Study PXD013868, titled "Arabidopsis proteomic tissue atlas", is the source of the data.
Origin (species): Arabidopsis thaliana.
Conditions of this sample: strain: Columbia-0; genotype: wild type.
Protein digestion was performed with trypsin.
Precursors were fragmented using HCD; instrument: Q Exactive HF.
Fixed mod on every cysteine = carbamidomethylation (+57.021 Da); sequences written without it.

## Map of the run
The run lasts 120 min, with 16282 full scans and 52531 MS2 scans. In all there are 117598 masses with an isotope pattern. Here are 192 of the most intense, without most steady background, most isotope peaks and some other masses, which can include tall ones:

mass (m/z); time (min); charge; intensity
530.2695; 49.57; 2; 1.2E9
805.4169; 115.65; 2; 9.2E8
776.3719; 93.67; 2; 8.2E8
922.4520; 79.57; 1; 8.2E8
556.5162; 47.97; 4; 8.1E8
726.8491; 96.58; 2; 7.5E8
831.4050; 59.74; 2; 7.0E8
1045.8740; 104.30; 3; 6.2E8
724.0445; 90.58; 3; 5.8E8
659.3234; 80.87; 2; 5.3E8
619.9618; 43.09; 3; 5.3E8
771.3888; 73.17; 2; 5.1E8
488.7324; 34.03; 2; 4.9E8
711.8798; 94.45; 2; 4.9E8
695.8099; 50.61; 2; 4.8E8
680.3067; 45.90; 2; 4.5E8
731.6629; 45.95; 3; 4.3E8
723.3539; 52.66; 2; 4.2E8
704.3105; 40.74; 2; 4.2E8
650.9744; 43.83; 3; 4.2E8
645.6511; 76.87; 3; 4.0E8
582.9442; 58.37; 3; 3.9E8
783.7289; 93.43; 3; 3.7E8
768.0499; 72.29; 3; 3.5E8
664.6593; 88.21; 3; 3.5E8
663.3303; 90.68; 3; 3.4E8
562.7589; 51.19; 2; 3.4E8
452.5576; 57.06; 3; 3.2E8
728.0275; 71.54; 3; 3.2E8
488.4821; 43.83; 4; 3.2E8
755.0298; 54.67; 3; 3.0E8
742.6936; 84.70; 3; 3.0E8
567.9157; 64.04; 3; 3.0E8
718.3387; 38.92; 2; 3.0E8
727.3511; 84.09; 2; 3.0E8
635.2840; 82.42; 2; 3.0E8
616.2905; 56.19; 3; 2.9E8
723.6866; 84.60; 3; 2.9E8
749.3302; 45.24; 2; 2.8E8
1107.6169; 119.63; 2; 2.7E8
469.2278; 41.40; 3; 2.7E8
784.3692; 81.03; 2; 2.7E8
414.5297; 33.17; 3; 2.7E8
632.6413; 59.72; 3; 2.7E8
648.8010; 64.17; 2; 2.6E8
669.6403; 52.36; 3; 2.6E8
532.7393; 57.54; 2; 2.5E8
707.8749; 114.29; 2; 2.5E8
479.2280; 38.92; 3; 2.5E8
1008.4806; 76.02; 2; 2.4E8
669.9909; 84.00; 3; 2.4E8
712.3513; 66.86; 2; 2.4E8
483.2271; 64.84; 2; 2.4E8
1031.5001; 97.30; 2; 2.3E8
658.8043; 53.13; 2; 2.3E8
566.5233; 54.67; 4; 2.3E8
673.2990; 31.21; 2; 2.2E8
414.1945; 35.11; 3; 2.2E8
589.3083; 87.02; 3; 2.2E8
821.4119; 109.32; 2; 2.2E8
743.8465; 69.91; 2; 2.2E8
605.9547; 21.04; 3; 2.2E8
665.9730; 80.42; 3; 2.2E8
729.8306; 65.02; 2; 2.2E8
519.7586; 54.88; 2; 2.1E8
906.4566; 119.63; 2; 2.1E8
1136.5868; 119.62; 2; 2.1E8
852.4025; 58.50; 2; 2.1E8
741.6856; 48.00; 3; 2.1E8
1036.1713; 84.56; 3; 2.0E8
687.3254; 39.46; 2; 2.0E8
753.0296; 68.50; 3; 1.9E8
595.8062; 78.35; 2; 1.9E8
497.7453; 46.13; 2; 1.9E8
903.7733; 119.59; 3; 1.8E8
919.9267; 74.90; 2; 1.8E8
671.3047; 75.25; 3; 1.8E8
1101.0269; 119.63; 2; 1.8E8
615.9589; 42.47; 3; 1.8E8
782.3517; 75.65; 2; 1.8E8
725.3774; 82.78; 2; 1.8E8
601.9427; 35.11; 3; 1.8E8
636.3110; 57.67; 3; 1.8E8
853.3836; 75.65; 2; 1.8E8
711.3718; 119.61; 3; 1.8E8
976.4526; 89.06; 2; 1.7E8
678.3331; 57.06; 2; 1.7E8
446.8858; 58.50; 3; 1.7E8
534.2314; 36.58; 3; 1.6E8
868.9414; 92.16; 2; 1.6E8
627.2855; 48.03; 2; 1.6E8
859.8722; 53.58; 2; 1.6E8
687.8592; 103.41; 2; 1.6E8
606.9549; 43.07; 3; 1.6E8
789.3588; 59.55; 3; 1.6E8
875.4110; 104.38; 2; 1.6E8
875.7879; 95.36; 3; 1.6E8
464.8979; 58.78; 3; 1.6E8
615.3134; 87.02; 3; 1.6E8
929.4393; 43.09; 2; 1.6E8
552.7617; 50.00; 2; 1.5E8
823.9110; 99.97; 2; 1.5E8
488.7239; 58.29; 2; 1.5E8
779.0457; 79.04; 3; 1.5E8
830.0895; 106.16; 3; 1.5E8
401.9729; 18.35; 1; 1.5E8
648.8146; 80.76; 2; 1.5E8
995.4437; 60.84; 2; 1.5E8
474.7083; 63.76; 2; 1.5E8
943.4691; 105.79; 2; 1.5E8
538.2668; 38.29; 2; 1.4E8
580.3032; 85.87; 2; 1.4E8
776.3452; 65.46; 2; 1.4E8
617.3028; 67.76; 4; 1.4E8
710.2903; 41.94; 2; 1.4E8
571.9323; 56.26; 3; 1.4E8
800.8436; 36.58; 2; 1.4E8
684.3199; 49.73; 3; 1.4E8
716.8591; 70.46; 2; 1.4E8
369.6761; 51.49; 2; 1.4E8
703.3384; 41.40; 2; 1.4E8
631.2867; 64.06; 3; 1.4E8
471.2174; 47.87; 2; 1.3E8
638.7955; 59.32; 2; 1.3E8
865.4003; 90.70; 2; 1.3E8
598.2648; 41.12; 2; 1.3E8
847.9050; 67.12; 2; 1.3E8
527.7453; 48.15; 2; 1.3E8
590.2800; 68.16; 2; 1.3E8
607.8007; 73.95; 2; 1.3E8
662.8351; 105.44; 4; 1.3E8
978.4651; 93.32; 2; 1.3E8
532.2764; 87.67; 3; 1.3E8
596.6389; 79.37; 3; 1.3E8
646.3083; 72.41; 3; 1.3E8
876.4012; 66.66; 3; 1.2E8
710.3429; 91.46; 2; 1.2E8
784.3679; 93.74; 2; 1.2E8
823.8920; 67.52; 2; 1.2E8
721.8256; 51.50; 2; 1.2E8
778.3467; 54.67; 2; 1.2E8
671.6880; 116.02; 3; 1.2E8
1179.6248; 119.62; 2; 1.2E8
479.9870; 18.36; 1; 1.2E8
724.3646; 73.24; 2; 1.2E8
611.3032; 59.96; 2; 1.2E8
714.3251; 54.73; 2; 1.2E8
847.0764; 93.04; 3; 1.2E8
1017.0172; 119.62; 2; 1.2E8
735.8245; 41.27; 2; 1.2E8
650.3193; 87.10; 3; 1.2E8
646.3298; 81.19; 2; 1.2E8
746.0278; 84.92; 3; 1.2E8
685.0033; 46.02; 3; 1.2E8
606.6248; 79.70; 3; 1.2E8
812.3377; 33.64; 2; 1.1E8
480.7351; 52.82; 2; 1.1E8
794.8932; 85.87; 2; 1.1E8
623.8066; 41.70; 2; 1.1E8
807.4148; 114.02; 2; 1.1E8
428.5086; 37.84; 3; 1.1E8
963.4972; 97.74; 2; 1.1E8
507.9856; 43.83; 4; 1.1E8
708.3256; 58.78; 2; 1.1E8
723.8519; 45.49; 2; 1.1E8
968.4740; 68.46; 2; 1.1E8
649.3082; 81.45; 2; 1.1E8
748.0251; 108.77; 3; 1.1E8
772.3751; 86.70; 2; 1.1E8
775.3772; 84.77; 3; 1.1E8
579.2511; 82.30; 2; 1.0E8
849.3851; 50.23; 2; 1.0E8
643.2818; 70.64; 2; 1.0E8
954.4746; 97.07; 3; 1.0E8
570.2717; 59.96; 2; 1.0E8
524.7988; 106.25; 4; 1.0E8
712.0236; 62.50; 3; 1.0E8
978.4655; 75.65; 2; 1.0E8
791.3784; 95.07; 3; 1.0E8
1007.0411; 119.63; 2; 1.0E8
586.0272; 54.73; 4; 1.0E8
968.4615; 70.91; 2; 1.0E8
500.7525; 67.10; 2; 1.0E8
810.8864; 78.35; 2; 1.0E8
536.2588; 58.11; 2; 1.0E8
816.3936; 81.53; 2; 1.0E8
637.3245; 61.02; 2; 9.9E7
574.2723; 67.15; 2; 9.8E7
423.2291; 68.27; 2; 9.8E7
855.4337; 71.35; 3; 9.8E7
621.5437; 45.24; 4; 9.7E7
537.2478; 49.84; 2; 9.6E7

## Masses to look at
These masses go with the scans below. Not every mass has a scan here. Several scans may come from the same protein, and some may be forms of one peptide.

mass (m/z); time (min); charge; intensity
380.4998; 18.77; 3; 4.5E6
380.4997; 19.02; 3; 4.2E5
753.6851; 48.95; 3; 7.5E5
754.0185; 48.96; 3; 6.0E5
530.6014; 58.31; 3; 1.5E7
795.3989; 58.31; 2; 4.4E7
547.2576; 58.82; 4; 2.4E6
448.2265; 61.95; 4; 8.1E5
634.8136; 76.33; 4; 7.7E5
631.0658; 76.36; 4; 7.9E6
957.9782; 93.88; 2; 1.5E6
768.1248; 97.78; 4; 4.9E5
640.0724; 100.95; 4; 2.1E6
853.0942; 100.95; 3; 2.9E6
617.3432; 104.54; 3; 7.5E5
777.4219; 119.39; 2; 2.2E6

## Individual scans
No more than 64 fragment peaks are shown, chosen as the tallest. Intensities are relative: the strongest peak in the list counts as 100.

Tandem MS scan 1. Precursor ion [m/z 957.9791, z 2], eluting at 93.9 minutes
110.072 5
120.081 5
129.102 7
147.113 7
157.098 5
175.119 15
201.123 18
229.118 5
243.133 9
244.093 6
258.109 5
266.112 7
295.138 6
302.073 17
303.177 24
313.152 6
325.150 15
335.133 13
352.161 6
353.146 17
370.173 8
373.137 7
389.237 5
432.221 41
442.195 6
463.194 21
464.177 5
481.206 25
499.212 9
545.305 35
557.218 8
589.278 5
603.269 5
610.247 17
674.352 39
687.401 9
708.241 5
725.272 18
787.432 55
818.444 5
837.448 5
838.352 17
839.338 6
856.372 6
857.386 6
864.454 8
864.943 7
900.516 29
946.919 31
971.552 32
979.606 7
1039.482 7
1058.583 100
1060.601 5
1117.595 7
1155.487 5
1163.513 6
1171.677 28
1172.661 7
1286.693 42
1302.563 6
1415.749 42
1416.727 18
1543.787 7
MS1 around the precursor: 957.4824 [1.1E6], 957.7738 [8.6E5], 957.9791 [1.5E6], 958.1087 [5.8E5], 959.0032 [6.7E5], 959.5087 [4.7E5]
Ion assignments: y_9+ at 1058.583, y_6+ at 787.432, y_11+ at 1286.693, y_12+ at 1415.749, y_3+ at 432.221, y_5+ at 674.352, y_4+ at 545.305, y_8+ at 971.552, y_7+ at 900.516, y_10+ at 1171.677, b_5-H2O+ at 481.206, y_2+ at 303.177, int IS at 201.123, b_7-H2O+ at 725.272, b_8-H2O+ at 838.352, b_4-H2O+ at 353.146, b_6-H2O+ at 610.247, y_1+ at 175.119, b_5+ at 499.212, int LE at 243.133, y_15++ at 864.454, int PSQED at 557.218, int GPSQ at 370.173, y_13+ at 1543.787, b_3-H2O+ at 266.112, int QED at 373.137, b_8-NH3+ at 839.338, int PSQ-H2O at 295.138, int PSQ at 313.152, b_8+ at 856.372, int PSQE at 442.195, int DI at 229.118, int QE at 258.109
Candidate: EGPSQEDISAILEIEQR picked at isotope +1
Confidence in the match: near certain
From: Zinc protease PQQL-like (At5g56730, Q9FJT9)

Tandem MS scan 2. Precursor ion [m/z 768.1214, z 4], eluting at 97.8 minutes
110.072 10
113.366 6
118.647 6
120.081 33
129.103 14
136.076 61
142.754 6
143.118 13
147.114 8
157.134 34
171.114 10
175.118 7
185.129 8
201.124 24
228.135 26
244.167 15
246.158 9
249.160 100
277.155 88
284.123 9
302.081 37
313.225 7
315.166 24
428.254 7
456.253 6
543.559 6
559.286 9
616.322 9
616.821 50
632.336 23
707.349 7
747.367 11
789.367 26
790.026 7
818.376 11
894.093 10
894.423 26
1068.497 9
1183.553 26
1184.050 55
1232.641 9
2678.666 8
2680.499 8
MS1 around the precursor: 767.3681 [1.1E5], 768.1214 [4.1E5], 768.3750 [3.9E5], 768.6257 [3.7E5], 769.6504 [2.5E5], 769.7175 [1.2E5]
Ion assignments: a_2+ at 249.160, b_2+ at 277.155, imm Y at 136.076, y_22++ isotope at 1184.050, imm F at 120.081, y_8+ at 894.423, int IGG at 228.135, y_22++ at 1183.553, y_22+++ at 789.367, int KDA at 315.166, int LS at 201.124, y_6+ at 632.336, int IG-CO at 143.118, y_7+ at 747.367, y_23+++ at 818.376, imm H at 110.072, y_26+++ at 894.093, int IG at 171.114, y_10+ at 1068.497, y_2+ at 246.158, y_1+ at 175.118
Candidate: LYIGGLSPGTDEHSLKDAFSSFN(deam)GVTEAR
Confidence in the match: very likely
From: Small ribosomal subunit protein uS19m (RPS19, P39697)

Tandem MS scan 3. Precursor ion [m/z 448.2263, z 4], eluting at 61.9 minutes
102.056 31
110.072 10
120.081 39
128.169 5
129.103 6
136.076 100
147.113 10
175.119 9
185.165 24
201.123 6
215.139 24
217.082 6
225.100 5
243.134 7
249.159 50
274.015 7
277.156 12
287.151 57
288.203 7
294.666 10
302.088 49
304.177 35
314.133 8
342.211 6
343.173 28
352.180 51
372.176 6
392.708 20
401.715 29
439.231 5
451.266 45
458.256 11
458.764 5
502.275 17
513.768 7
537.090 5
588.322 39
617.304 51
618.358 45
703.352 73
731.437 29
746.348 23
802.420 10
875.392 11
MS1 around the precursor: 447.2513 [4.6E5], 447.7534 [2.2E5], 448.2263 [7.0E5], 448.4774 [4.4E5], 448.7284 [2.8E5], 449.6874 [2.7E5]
Ion assignments: imm Y at 136.076, y_5+ at 703.352, b_2-NH3+ at 287.151, b_5+ at 617.304, y_5++ at 352.180, int YL-CO at 249.159, y_3+ at 451.266, imm F at 120.081, y_4+ at 588.322, b_2+ at 304.177, imm E at 102.056, y_6++ at 401.715, int EL-CO at 215.139, b_6+ at 746.348, b_4+ at 502.275, int YL at 277.156, b_7+ at 875.392, y_7++ at 458.256, y_6+ at 802.420, imm H at 110.072, y_4++ at 294.666, y_1+ at 175.119, int PTD at 314.133, y_8-H2O++ at 513.768, y_2+ at 288.203, int EL at 243.134, int TD at 217.082, int EEL at 372.176
Candidate: FRPTDEELVN(deam)HYLR
Confidence in the match: near certain
From: Protein NTM1-like 9 (NTL9, F4JN35)

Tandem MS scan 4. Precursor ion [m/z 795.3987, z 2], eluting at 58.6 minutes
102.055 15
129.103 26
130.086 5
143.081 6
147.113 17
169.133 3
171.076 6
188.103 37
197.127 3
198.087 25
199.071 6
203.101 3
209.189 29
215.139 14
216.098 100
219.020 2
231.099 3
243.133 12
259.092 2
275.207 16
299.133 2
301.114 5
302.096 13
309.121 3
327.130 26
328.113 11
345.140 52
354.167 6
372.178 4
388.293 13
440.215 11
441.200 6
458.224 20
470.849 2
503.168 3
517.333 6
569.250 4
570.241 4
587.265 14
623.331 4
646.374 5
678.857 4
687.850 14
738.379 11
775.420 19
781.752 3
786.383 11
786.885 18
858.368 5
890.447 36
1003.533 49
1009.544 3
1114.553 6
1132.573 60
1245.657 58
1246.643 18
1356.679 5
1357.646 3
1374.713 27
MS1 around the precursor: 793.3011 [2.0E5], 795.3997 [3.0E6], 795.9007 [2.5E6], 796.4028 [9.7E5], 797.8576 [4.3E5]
Ion assignments: b_2+ at 216.098, y_9+ at 1132.573, y_10+ at 1245.657, b_3+ at 345.140, y_8+ at 1003.533, a_2+ at 188.103, y_7+ at 890.447, y_11+ at 1374.713, y_1-H2O+ at 129.103, b_3-H2O+ at 327.130, b_2-H2O+ at 198.087, b_4+ at 458.224, y_6+ at 775.420, parent-NH3++ at 786.885, y_1+ at 147.113, y_2+ at 275.207, imm E at 102.055, y_11++ at 687.850, b_5+ at 587.265, int EL-CO at 215.139, y_3+ at 388.293, int EL at 243.133, b_3-NH3+ at 328.113, parent-H2O++ at 786.383, y_12++ at 738.379, b_4-H2O+ at 440.215, int ELE-H2O at 354.167, b_2-NH3+ at 199.071, y_9-H2O+ at 1114.553, y_4+ at 517.333, b_4-NH3+ at 441.200, y_5+ at 646.374, y_1-NH3+ at 130.086, y_11-H2O+ at 1356.679, b_5-NH3+ at 570.241, b_5-H2O+ at 569.250, y_11-H2O++ at 678.857, y_10++ at 623.331, int ELE at 372.178, int TE at 231.099, int TE-CO at 203.101, int EE at 259.092
Candidate: NTELELDEEELKK
Confidence in the match: near certain
From: AT4g02720/T10P11_1 (MAS2, Q8S9I4)

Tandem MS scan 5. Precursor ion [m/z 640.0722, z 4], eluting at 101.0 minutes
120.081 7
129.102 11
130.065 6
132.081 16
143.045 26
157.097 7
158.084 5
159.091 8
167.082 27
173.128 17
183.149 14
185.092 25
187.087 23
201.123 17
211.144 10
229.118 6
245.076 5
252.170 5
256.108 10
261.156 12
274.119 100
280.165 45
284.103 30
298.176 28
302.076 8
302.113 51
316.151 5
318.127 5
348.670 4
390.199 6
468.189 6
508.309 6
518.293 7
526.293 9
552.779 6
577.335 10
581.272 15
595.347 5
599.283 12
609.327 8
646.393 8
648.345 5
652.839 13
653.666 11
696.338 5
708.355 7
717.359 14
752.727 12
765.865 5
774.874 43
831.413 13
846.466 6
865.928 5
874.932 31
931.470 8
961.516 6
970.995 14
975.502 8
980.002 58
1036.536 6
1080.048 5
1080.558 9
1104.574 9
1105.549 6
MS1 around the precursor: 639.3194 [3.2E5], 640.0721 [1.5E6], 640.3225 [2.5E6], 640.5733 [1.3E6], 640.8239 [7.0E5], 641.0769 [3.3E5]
Ion assignments: a_2+ at 274.119, y_17++ at 980.002, b_2+ at 302.113, int PSL-H2O at 280.165, y_13++ at 774.874, y_15++ at 874.932, b_2-H2O+ at 284.103, int PSL at 298.176, int PS-H2O at 167.082, int PS at 185.092, y_3-NH3++ at 187.087, int SL-CO at 173.128, int SL at 201.123, b_5-H2O+ at 581.272, y_17-H2O++ at 970.995, int LP-CO at 183.149, y_12++ at 717.359, y_14++ at 831.413, y_11++ at 652.839, y_2+ at 261.156, y_20+++ at 752.727, b_5+ at 599.283, y_1-H2O+ at 129.102, y_17+++ at 653.666, int LP at 211.144, y_19++ isotope at 1080.558, y_8+ at 975.502, imm W at 159.091, y_5+ at 646.393, y_10++ at 609.327, y_16++ at 931.470, y_4+ at 518.293, int PS-CO at 157.097, y_12-H2O++ at 708.355, y_9++ at 552.779, y_7+ at 846.466, y_3+ at 390.199, b_4-H2O+ at 468.189, int LD at 229.118, y_18++ at 1036.536, int DE at 245.076, y_13-H2O++ at 765.865, y_19++ at 1080.048, int SLD at 316.151, int PSLPLS at 595.347, b_6+ at 696.338, y_15-H2O++ at 865.928
Candidate: DWPSLPLSLDESIEEAEKKENK
Confidence in the match: near certain
From: Small ribosomal subunit protein uS19m (RPS19, P39697)

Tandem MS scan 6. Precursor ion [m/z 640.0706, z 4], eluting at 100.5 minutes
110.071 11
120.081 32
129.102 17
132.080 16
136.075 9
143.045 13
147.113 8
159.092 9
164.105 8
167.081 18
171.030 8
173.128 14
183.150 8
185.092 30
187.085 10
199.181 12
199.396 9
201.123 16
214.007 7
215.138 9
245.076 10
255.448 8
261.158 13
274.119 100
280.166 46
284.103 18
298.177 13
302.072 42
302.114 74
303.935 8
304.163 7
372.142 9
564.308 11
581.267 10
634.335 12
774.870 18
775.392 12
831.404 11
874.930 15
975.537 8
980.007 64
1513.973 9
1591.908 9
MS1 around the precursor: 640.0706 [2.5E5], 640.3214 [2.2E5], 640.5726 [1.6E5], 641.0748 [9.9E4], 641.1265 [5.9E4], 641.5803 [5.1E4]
Same precursor as scan 5. Shared peaks include scan 5's b_2+, y_2+, y_13++, y_14++, y_15++ and y_17++.
Ion assignments: a_2+ at 274.119, b_2+ at 302.114, y_17++ at 980.007, int PSL-H2O at 280.166, int PS at 185.092, b_2-H2O+ at 284.103, int PS-H2O at 167.081, y_13++ at 774.870, y_1-H2O+ at 129.102, int SL at 201.123, y_15++ at 874.930, int SL-CO at 173.128, y_2+ at 261.158, int PSL at 298.177, y_14++ at 831.404, b_5-H2O+ at 581.267, int DE at 245.076, imm W at 159.092, y_1+ at 147.113
Candidate: DWPSLPLSLDESIEEAEKKENK
Confidence in the match: very likely
From: Small ribosomal subunit protein uS19m (RPS19, P39697)

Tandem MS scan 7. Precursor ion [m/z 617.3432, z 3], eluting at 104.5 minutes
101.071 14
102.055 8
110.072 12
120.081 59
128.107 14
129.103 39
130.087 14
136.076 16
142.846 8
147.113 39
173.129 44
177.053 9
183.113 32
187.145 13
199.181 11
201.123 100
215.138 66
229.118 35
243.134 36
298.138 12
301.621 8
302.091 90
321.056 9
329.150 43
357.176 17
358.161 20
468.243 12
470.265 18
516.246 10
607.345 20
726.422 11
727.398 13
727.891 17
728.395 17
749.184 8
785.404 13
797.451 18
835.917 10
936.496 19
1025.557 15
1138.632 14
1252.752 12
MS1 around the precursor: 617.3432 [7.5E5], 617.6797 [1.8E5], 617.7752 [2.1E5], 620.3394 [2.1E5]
Ion assignments: a_2+ at 215.138, y_1-H2O+ at 129.103, y_1+ at 147.113, b_2+ at 243.134, b_3+ at 358.161, int DLQL at 470.265, y_7+ at 797.451, int DLQ at 357.176, y_9+ at 1025.557, y_10+ at 1138.632, y_1-NH3+ at 130.087, imm Q at 101.071, y_3++ at 187.145, imm H at 110.072, y_6+ at 726.422, imm E at 102.055
Candidate: LEDLQLLDIAHESLLK
Confidence in the match: very likely
From: Octanoyltransferase LIP2p2, chloroplastic (LIP2P2, P0C7R2)

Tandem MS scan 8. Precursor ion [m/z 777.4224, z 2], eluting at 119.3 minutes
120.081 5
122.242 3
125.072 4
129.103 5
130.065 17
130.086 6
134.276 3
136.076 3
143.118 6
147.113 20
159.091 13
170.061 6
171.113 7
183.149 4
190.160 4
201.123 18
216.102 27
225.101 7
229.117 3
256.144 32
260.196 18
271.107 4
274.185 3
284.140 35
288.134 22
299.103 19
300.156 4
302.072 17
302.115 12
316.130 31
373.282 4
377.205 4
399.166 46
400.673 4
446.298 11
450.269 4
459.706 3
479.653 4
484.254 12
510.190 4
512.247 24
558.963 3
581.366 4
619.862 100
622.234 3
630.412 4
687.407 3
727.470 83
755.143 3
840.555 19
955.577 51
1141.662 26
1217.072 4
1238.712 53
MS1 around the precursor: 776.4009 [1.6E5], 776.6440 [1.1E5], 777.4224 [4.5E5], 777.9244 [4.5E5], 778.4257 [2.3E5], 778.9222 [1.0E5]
Ion assignments: y_11++ at 619.862, y_7+ at 727.470, y_11+ at 1238.712, y_9+ at 955.577, int PWD at 399.166, int PW at 284.140, int PW-CO at 256.144, b_2+ at 316.130, y_10+ at 1141.662, int PWDL at 512.247, a_2+ at 288.134, y_1+ at 147.113, y_8+ at 840.555, y_2+ at 260.196, int LS at 201.123, imm W at 159.091, int WD at 302.115, y_4+ at 446.298, y_1-NH3+ at 130.086, y_1-H2O+ at 129.103, int PALSVI at 581.366, y_6+ at 630.412, int DL at 229.117
Candidate: WEPWDLPALSVIK
Confidence in the match: near certain
From: Protein NTM1-like 9 (NTL9, F4JN35)

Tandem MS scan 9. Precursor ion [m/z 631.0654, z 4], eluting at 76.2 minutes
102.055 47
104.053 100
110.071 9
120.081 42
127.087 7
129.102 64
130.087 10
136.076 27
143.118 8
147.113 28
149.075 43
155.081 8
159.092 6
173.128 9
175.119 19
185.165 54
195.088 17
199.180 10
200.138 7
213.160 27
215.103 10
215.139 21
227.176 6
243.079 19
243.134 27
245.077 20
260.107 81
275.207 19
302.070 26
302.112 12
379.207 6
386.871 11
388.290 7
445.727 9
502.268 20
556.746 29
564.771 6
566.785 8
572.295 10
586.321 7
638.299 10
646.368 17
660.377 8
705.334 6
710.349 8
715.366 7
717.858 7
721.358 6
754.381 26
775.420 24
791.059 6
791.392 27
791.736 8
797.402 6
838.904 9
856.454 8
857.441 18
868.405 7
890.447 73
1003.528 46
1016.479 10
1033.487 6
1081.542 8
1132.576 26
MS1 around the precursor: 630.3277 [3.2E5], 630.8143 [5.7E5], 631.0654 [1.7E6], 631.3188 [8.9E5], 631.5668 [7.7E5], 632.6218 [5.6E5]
Ion assignments: imm M at 104.053, b_2+ at 260.107, y_7+ at 890.447, y_1-H2O+ at 129.102, imm E at 102.055, y_8+ at 1003.528, y_1+ at 147.113, int EL at 243.134, y_19+++ at 754.381, y_9+ at 1132.576, y_6+ at 775.420, int EL-CO at 215.139, int DE at 245.077, y_8++ at 502.268, y_2+ at 275.207, b_2-NH3+ at 243.079, y_5+ at 646.368, int VD at 215.103, b_11++ at 638.299, y_1-NH3+ at 130.087, y_7++ at 445.727, y_9++ at 566.785, y_18++ at 1081.542, y_3+ at 388.290, b_10-H2O++ at 564.771, y_18+++ at 721.358, y_6-H2O++ at 379.207
Candidate: MQVDETVKNTELELDEEELKK picked at isotope +1
Confidence in the match: near certain
From: AT4g02720/T10P11_1 (MAS2, Q8S9I4)

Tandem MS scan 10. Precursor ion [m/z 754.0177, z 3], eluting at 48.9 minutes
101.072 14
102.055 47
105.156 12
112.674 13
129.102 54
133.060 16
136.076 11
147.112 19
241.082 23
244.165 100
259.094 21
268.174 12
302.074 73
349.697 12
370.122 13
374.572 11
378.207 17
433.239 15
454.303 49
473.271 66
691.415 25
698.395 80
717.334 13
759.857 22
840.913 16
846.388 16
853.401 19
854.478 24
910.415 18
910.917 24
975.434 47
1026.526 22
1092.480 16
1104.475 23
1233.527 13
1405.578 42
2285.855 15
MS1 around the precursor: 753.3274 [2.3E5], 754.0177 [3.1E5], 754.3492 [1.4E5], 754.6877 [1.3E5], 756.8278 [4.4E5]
Ion assignments: y_2+ at 244.165, y_6+ at 698.395, b_5+ at 473.271, y_1-H2O+ at 129.102, y_4+ at 454.303, b_9+ at 975.434, imm E at 102.055, b_13+ at 1405.578, y_7-CH4SO+ at 691.415, y_8+ at 854.478, int EE-H2O at 241.082, b_10+ at 1104.475, y_10+ at 1026.526, int EE at 259.094, y_1+ at 147.112, y_7++ at 378.207, b_8+ at 846.388, b_7+ at 717.334, b_11+ at 1233.527, y_6++ at 349.697
Candidate: KSSAVDEEEEEGDVGPM(ox)PLPK picked at isotope +1
Confidence in the match: near certain
From: AT4g02720/T10P11_1 (MAS2, Q8S9I4)

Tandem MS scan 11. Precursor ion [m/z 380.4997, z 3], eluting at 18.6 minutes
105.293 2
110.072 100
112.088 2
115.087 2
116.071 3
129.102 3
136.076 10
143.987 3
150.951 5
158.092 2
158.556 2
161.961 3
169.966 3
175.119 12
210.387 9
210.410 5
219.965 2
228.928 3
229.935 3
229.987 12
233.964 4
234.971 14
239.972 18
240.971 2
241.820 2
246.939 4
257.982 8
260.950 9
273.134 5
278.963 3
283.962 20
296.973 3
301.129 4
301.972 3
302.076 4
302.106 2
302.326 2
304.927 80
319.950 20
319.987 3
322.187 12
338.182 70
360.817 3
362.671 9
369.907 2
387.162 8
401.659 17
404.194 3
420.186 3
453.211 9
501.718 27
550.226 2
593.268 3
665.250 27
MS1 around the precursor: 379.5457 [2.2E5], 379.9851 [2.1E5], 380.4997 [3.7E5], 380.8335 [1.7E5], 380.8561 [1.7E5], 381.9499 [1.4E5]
Ion assignments: imm H at 110.072, y_2+ at 338.182, y_7++ at 501.718, b_6++ at 401.659, y_1+ at 175.119, imm Y at 136.076, y_3+ at 453.211, y_5++ at 362.671, int DRD at 387.162, a_2+ at 273.134, b_2+ at 301.129, y_6++ at 420.186, imm R-NH3 at 112.088, y_4-H2O+ at 550.226, y_1-NH3+ at 158.092
Candidate: HYDRDDYR
Confidence in the match: near certain
From: hypothetical protein (AT9943_LOCUS17619, A0A7G2F675)

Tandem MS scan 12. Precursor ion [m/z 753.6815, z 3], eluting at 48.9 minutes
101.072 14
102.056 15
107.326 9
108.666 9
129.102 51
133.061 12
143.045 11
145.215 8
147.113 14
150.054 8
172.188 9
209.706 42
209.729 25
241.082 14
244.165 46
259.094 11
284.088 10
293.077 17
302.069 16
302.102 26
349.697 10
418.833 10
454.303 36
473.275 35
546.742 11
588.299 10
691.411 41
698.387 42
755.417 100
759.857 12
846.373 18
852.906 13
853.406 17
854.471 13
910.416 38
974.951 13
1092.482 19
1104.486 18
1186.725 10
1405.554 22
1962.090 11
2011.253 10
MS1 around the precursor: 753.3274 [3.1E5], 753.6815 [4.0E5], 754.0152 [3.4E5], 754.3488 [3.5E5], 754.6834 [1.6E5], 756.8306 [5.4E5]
Ion assignments: y_7+ at 755.417, y_1-H2O+ at 129.102, y_2+ at 244.165, y_6+ at 698.387, y_7-CH4SO+ at 691.411, y_4+ at 454.303, b_5+ at 473.275, b_13+ at 1405.554, b_8+ at 846.373, b_10+ at 1104.486, imm E at 102.056, y_1+ at 147.113, int EE-H2O at 241.082, y_8+ at 854.471, int EE at 259.094, y_6++ at 349.697, b_6+ at 588.299
Candidate: KSSAVDEEEEEGDVGPM(ox)PLPK
Confidence in the match: near certain
From: AT4g02720/T10P11_1 (MAS2, Q8S9I4)

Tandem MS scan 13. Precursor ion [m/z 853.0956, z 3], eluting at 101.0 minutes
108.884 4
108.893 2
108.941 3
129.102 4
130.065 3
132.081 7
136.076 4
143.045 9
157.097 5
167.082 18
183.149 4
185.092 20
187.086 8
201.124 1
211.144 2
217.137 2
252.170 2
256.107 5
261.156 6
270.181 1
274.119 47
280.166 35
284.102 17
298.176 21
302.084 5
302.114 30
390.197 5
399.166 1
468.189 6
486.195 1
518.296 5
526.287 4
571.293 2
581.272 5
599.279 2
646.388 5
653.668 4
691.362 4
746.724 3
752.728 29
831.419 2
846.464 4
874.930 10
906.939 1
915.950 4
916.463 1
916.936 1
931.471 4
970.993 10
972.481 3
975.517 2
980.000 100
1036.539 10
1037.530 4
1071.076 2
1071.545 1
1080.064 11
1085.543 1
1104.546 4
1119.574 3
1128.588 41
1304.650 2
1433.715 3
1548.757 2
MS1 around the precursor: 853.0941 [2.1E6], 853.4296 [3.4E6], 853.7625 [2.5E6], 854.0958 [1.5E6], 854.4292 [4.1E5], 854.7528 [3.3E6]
Same neutral mass as scan 5, at another charge and at about the same time. The peaks in common include scan 5's y_8+, y_14++, y_15++, y_16++, y_17++, y_18++, y_19++ and y_20+++.
Ion assignments: y_17++ at 980.000, a_2+ at 274.119, y_20++ at 1128.588, int PSL-H2O at 280.166, b_2+ at 302.114, y_20+++ at 752.728, int PSL at 298.176, int PS at 185.092, int PS-H2O at 167.082, b_2-H2O+ at 284.102, y_19++ at 1080.064, y_15++ at 874.930, y_17-H2O++ at 970.993, y_18++ at 1036.539, y_3-NH3++ at 187.086, b_4-H2O+ at 468.189, y_2+ at 261.156, y_4+ at 518.296, b_5-H2O+ at 581.272, y_5+ at 646.388, int PS-CO at 157.097, y_3+ at 390.197, y_9+ at 1104.546, int LP-CO at 183.149, int PLSLD at 526.287, y_7+ at 846.464, y_16++ at 931.471, y_1-H2O+ at 129.102, y_12+ at 1433.715, y_20-H2O++ at 1119.574, y_14++ at 831.419, int LP at 211.144, y_13+ at 1548.757, y_8+ at 975.517, b_5+ at 599.279, y_11+ at 1304.650, int SL at 201.124, b_4+ at 486.195, b_3+ at 399.166, y_19-NH3++ at 1071.545
Candidate: DWPSLPLSLDESIEEAEKKENK
Confidence in the match: near certain
From: Small ribosomal subunit protein uS19m (RPS19, P39697)

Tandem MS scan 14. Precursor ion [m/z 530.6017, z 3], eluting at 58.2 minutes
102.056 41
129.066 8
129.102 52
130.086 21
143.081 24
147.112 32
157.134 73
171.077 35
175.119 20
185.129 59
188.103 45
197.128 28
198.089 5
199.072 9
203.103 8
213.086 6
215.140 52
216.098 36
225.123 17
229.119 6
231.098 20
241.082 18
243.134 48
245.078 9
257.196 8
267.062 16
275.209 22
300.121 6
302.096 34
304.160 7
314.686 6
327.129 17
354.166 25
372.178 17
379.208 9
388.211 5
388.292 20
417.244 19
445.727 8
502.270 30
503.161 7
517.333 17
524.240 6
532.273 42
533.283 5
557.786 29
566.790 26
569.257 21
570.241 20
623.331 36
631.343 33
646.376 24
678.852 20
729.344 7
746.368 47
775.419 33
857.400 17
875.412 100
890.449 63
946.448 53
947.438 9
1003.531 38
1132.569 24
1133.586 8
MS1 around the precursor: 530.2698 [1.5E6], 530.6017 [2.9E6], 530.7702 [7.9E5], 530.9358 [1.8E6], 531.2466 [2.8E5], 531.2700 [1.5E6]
Same neutral mass as scan 4, at another charge and at about the same time. Shared peaks include scan 4's y_3+, y_4+, y_5+, y_6+, y_7+, y_8+, y_9+ and y_10++.
Ion assignments: y_7+ at 890.449, y_1-H2O+ at 129.102, a_2+ at 188.103, imm E at 102.056, y_8+ at 1003.531, y_10++ at 623.331, b_2+ at 216.098, y_6+ at 775.419, y_1+ at 147.112, y_8++ at 502.270, y_9-H2O++ at 557.786, y_9++ at 566.790, int ELE-H2O at 354.166, y_5+ at 646.376, y_9+ at 1132.569, y_2+ at 275.209, y_1-NH3+ at 130.086, b_5-H2O+ at 569.257, y_3+ at 388.292, b_5-NH3+ at 570.241, y_11-H2O++ at 678.852, y_4+ at 517.333, b_3-H2O+ at 327.129, int ELE at 372.178, y_6-H2O++ at 379.208, b_2-NH3+ at 199.072, y_7++ at 445.727, y_2-H2O+ at 257.196, int DEEE at 503.161, y_5-H2O++ at 314.686, y_6++ at 388.211, b_2-H2O+ at 198.089
Candidate: NTELELDEEELKK
Confidence in the match: near certain
From: AT4g02720/T10P11_1 (MAS2, Q8S9I4)
Probably co-isolated: LAEDVDLER/2 at m/z 530.27, with y_1+ at 175.119, b_2+ at 185.129, y_2+ at 304.160, y_3+ at 417.244, y_4+ at 532.273, y_5+ at 631.343, y_6+ at 746.368, y_7+ at 875.412, y_8+ at 946.448

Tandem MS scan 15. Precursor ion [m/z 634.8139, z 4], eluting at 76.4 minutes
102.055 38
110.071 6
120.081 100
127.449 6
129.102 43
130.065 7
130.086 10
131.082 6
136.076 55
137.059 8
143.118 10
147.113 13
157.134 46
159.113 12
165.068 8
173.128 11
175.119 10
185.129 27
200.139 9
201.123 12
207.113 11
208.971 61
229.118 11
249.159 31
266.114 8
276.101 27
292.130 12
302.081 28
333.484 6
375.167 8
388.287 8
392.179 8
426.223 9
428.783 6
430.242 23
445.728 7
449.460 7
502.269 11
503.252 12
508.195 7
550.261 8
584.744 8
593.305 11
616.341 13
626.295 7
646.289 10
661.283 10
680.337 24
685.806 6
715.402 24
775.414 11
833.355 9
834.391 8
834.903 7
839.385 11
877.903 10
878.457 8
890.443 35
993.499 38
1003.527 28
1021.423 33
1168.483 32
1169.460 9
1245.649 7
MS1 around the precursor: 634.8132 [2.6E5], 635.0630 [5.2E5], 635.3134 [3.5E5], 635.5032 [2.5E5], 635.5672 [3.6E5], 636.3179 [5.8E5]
Compared with scan 14, this peptide measures about 946.44 Da heavier. Recurring here: that scan's y_1+, y_3+, y_6+, y_7+, y_7++, y_8+ and y_8++.
Ion assignments: y_1-H2O+ at 129.102, imm E at 102.055, y_7+ at 890.443, y_8+ at 1003.527, b_2+ at 276.101, y_1+ at 147.113, y_8++ at 502.269, y_6+ at 775.414, y_1-NH3+ at 130.086, b_11++ at 646.289, y_3+ at 388.287, b_3+ at 375.167, y_7++ at 445.728, y_10+ at 1245.649
Candidate: M(ox)QVDETVKNTELELDEEELKK
Confidence in the match: very likely
From: AT4g02720/T10P11_1 (MAS2, Q8S9I4)

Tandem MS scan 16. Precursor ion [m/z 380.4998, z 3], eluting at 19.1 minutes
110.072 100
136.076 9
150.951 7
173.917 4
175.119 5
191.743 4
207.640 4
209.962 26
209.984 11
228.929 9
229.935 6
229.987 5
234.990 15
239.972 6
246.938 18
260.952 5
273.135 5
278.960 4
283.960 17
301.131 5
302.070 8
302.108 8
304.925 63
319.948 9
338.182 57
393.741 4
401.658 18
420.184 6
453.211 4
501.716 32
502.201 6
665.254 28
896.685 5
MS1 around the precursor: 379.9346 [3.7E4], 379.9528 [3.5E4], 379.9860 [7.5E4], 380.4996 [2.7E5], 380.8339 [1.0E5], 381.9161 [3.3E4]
The same precursor as scan 11. Recurring here: that scan's b_2+, b_6++, y_1+, y_2+, y_3+, y_6++ and y_7++.
Ion assignments: imm H at 110.072, y_2+ at 338.182, y_7++ at 501.716, b_6++ at 401.658, imm Y at 136.076, y_6++ at 420.184, y_1+ at 175.119, b_2+ at 301.131, a_2+ at 273.135, y_3+ at 453.211
Candidate: HYDRDDYR
Confidence in the match: near certain
From: hypothetical protein (AT9943_LOCUS17619, A0A7G2F675)

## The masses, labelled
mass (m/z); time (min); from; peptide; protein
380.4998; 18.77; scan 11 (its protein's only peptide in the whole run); HYDRDDYR; hypothetical protein (A0A7G2F675) (rests on one peptide)
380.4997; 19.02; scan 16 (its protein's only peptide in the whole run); HYDRDDYR; hypothetical protein (A0A7G2F675) (rests on one peptide)
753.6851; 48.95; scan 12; KSSAVDEEEEEGDVGPM(ox)PLPK; MAS2
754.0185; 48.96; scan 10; KSSAVDEEEEEGDVGPM(ox)PLPK picked at isotope +1; MAS2
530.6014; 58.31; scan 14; NTELELDEEELKK; MAS2
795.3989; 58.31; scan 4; NTELELDEEELKK; MAS2
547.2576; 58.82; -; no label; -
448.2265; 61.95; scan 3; FRPTDEELVN(deam)HYLR; NTL9
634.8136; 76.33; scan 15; M(ox)QVDETVKNTELELDEEELKK; MAS2
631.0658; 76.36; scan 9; MQVDETVKNTELELDEEELKK picked at isotope +1; MAS2
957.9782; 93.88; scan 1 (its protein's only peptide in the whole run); EGPSQEDISAILEIEQR picked at isotope +1; At5g56730 (rests on one peptide)
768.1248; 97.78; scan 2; LYIGGLSPGTDEHSLKDAFSSFN(deam)GVTEAR; RPS19
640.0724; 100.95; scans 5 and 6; DWPSLPLSLDESIEEAEKKENK; RPS19
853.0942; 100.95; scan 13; DWPSLPLSLDESIEEAEKKENK; RPS19
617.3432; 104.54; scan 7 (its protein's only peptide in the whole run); LEDLQLLDIAHESLLK; LIP2P2 (rests on one peptide)
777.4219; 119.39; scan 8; WEPWDLPALSVIK; NTL9

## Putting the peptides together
- Scans 2, 5, 6 and 13: 2 peptides of Small ribosomal subunit protein uS19m (RPS19, P39697). These scans cover residues 33-61 and 109-130 of its 212 residues.
- Scans 3 and 8: 2 peptides of Protein NTM1-like 9 (NTL9, F4JN35). These scans cover residues 15-28 and 49-61 of its 512 residues.
- Scans 4, 9, 10, 12, 14 and 15: 3 peptides of AT4g02720/T10P11_1 (MAS2, Q8S9I4). These scans cover residues 244-264 and 274-294 of its 422 residues.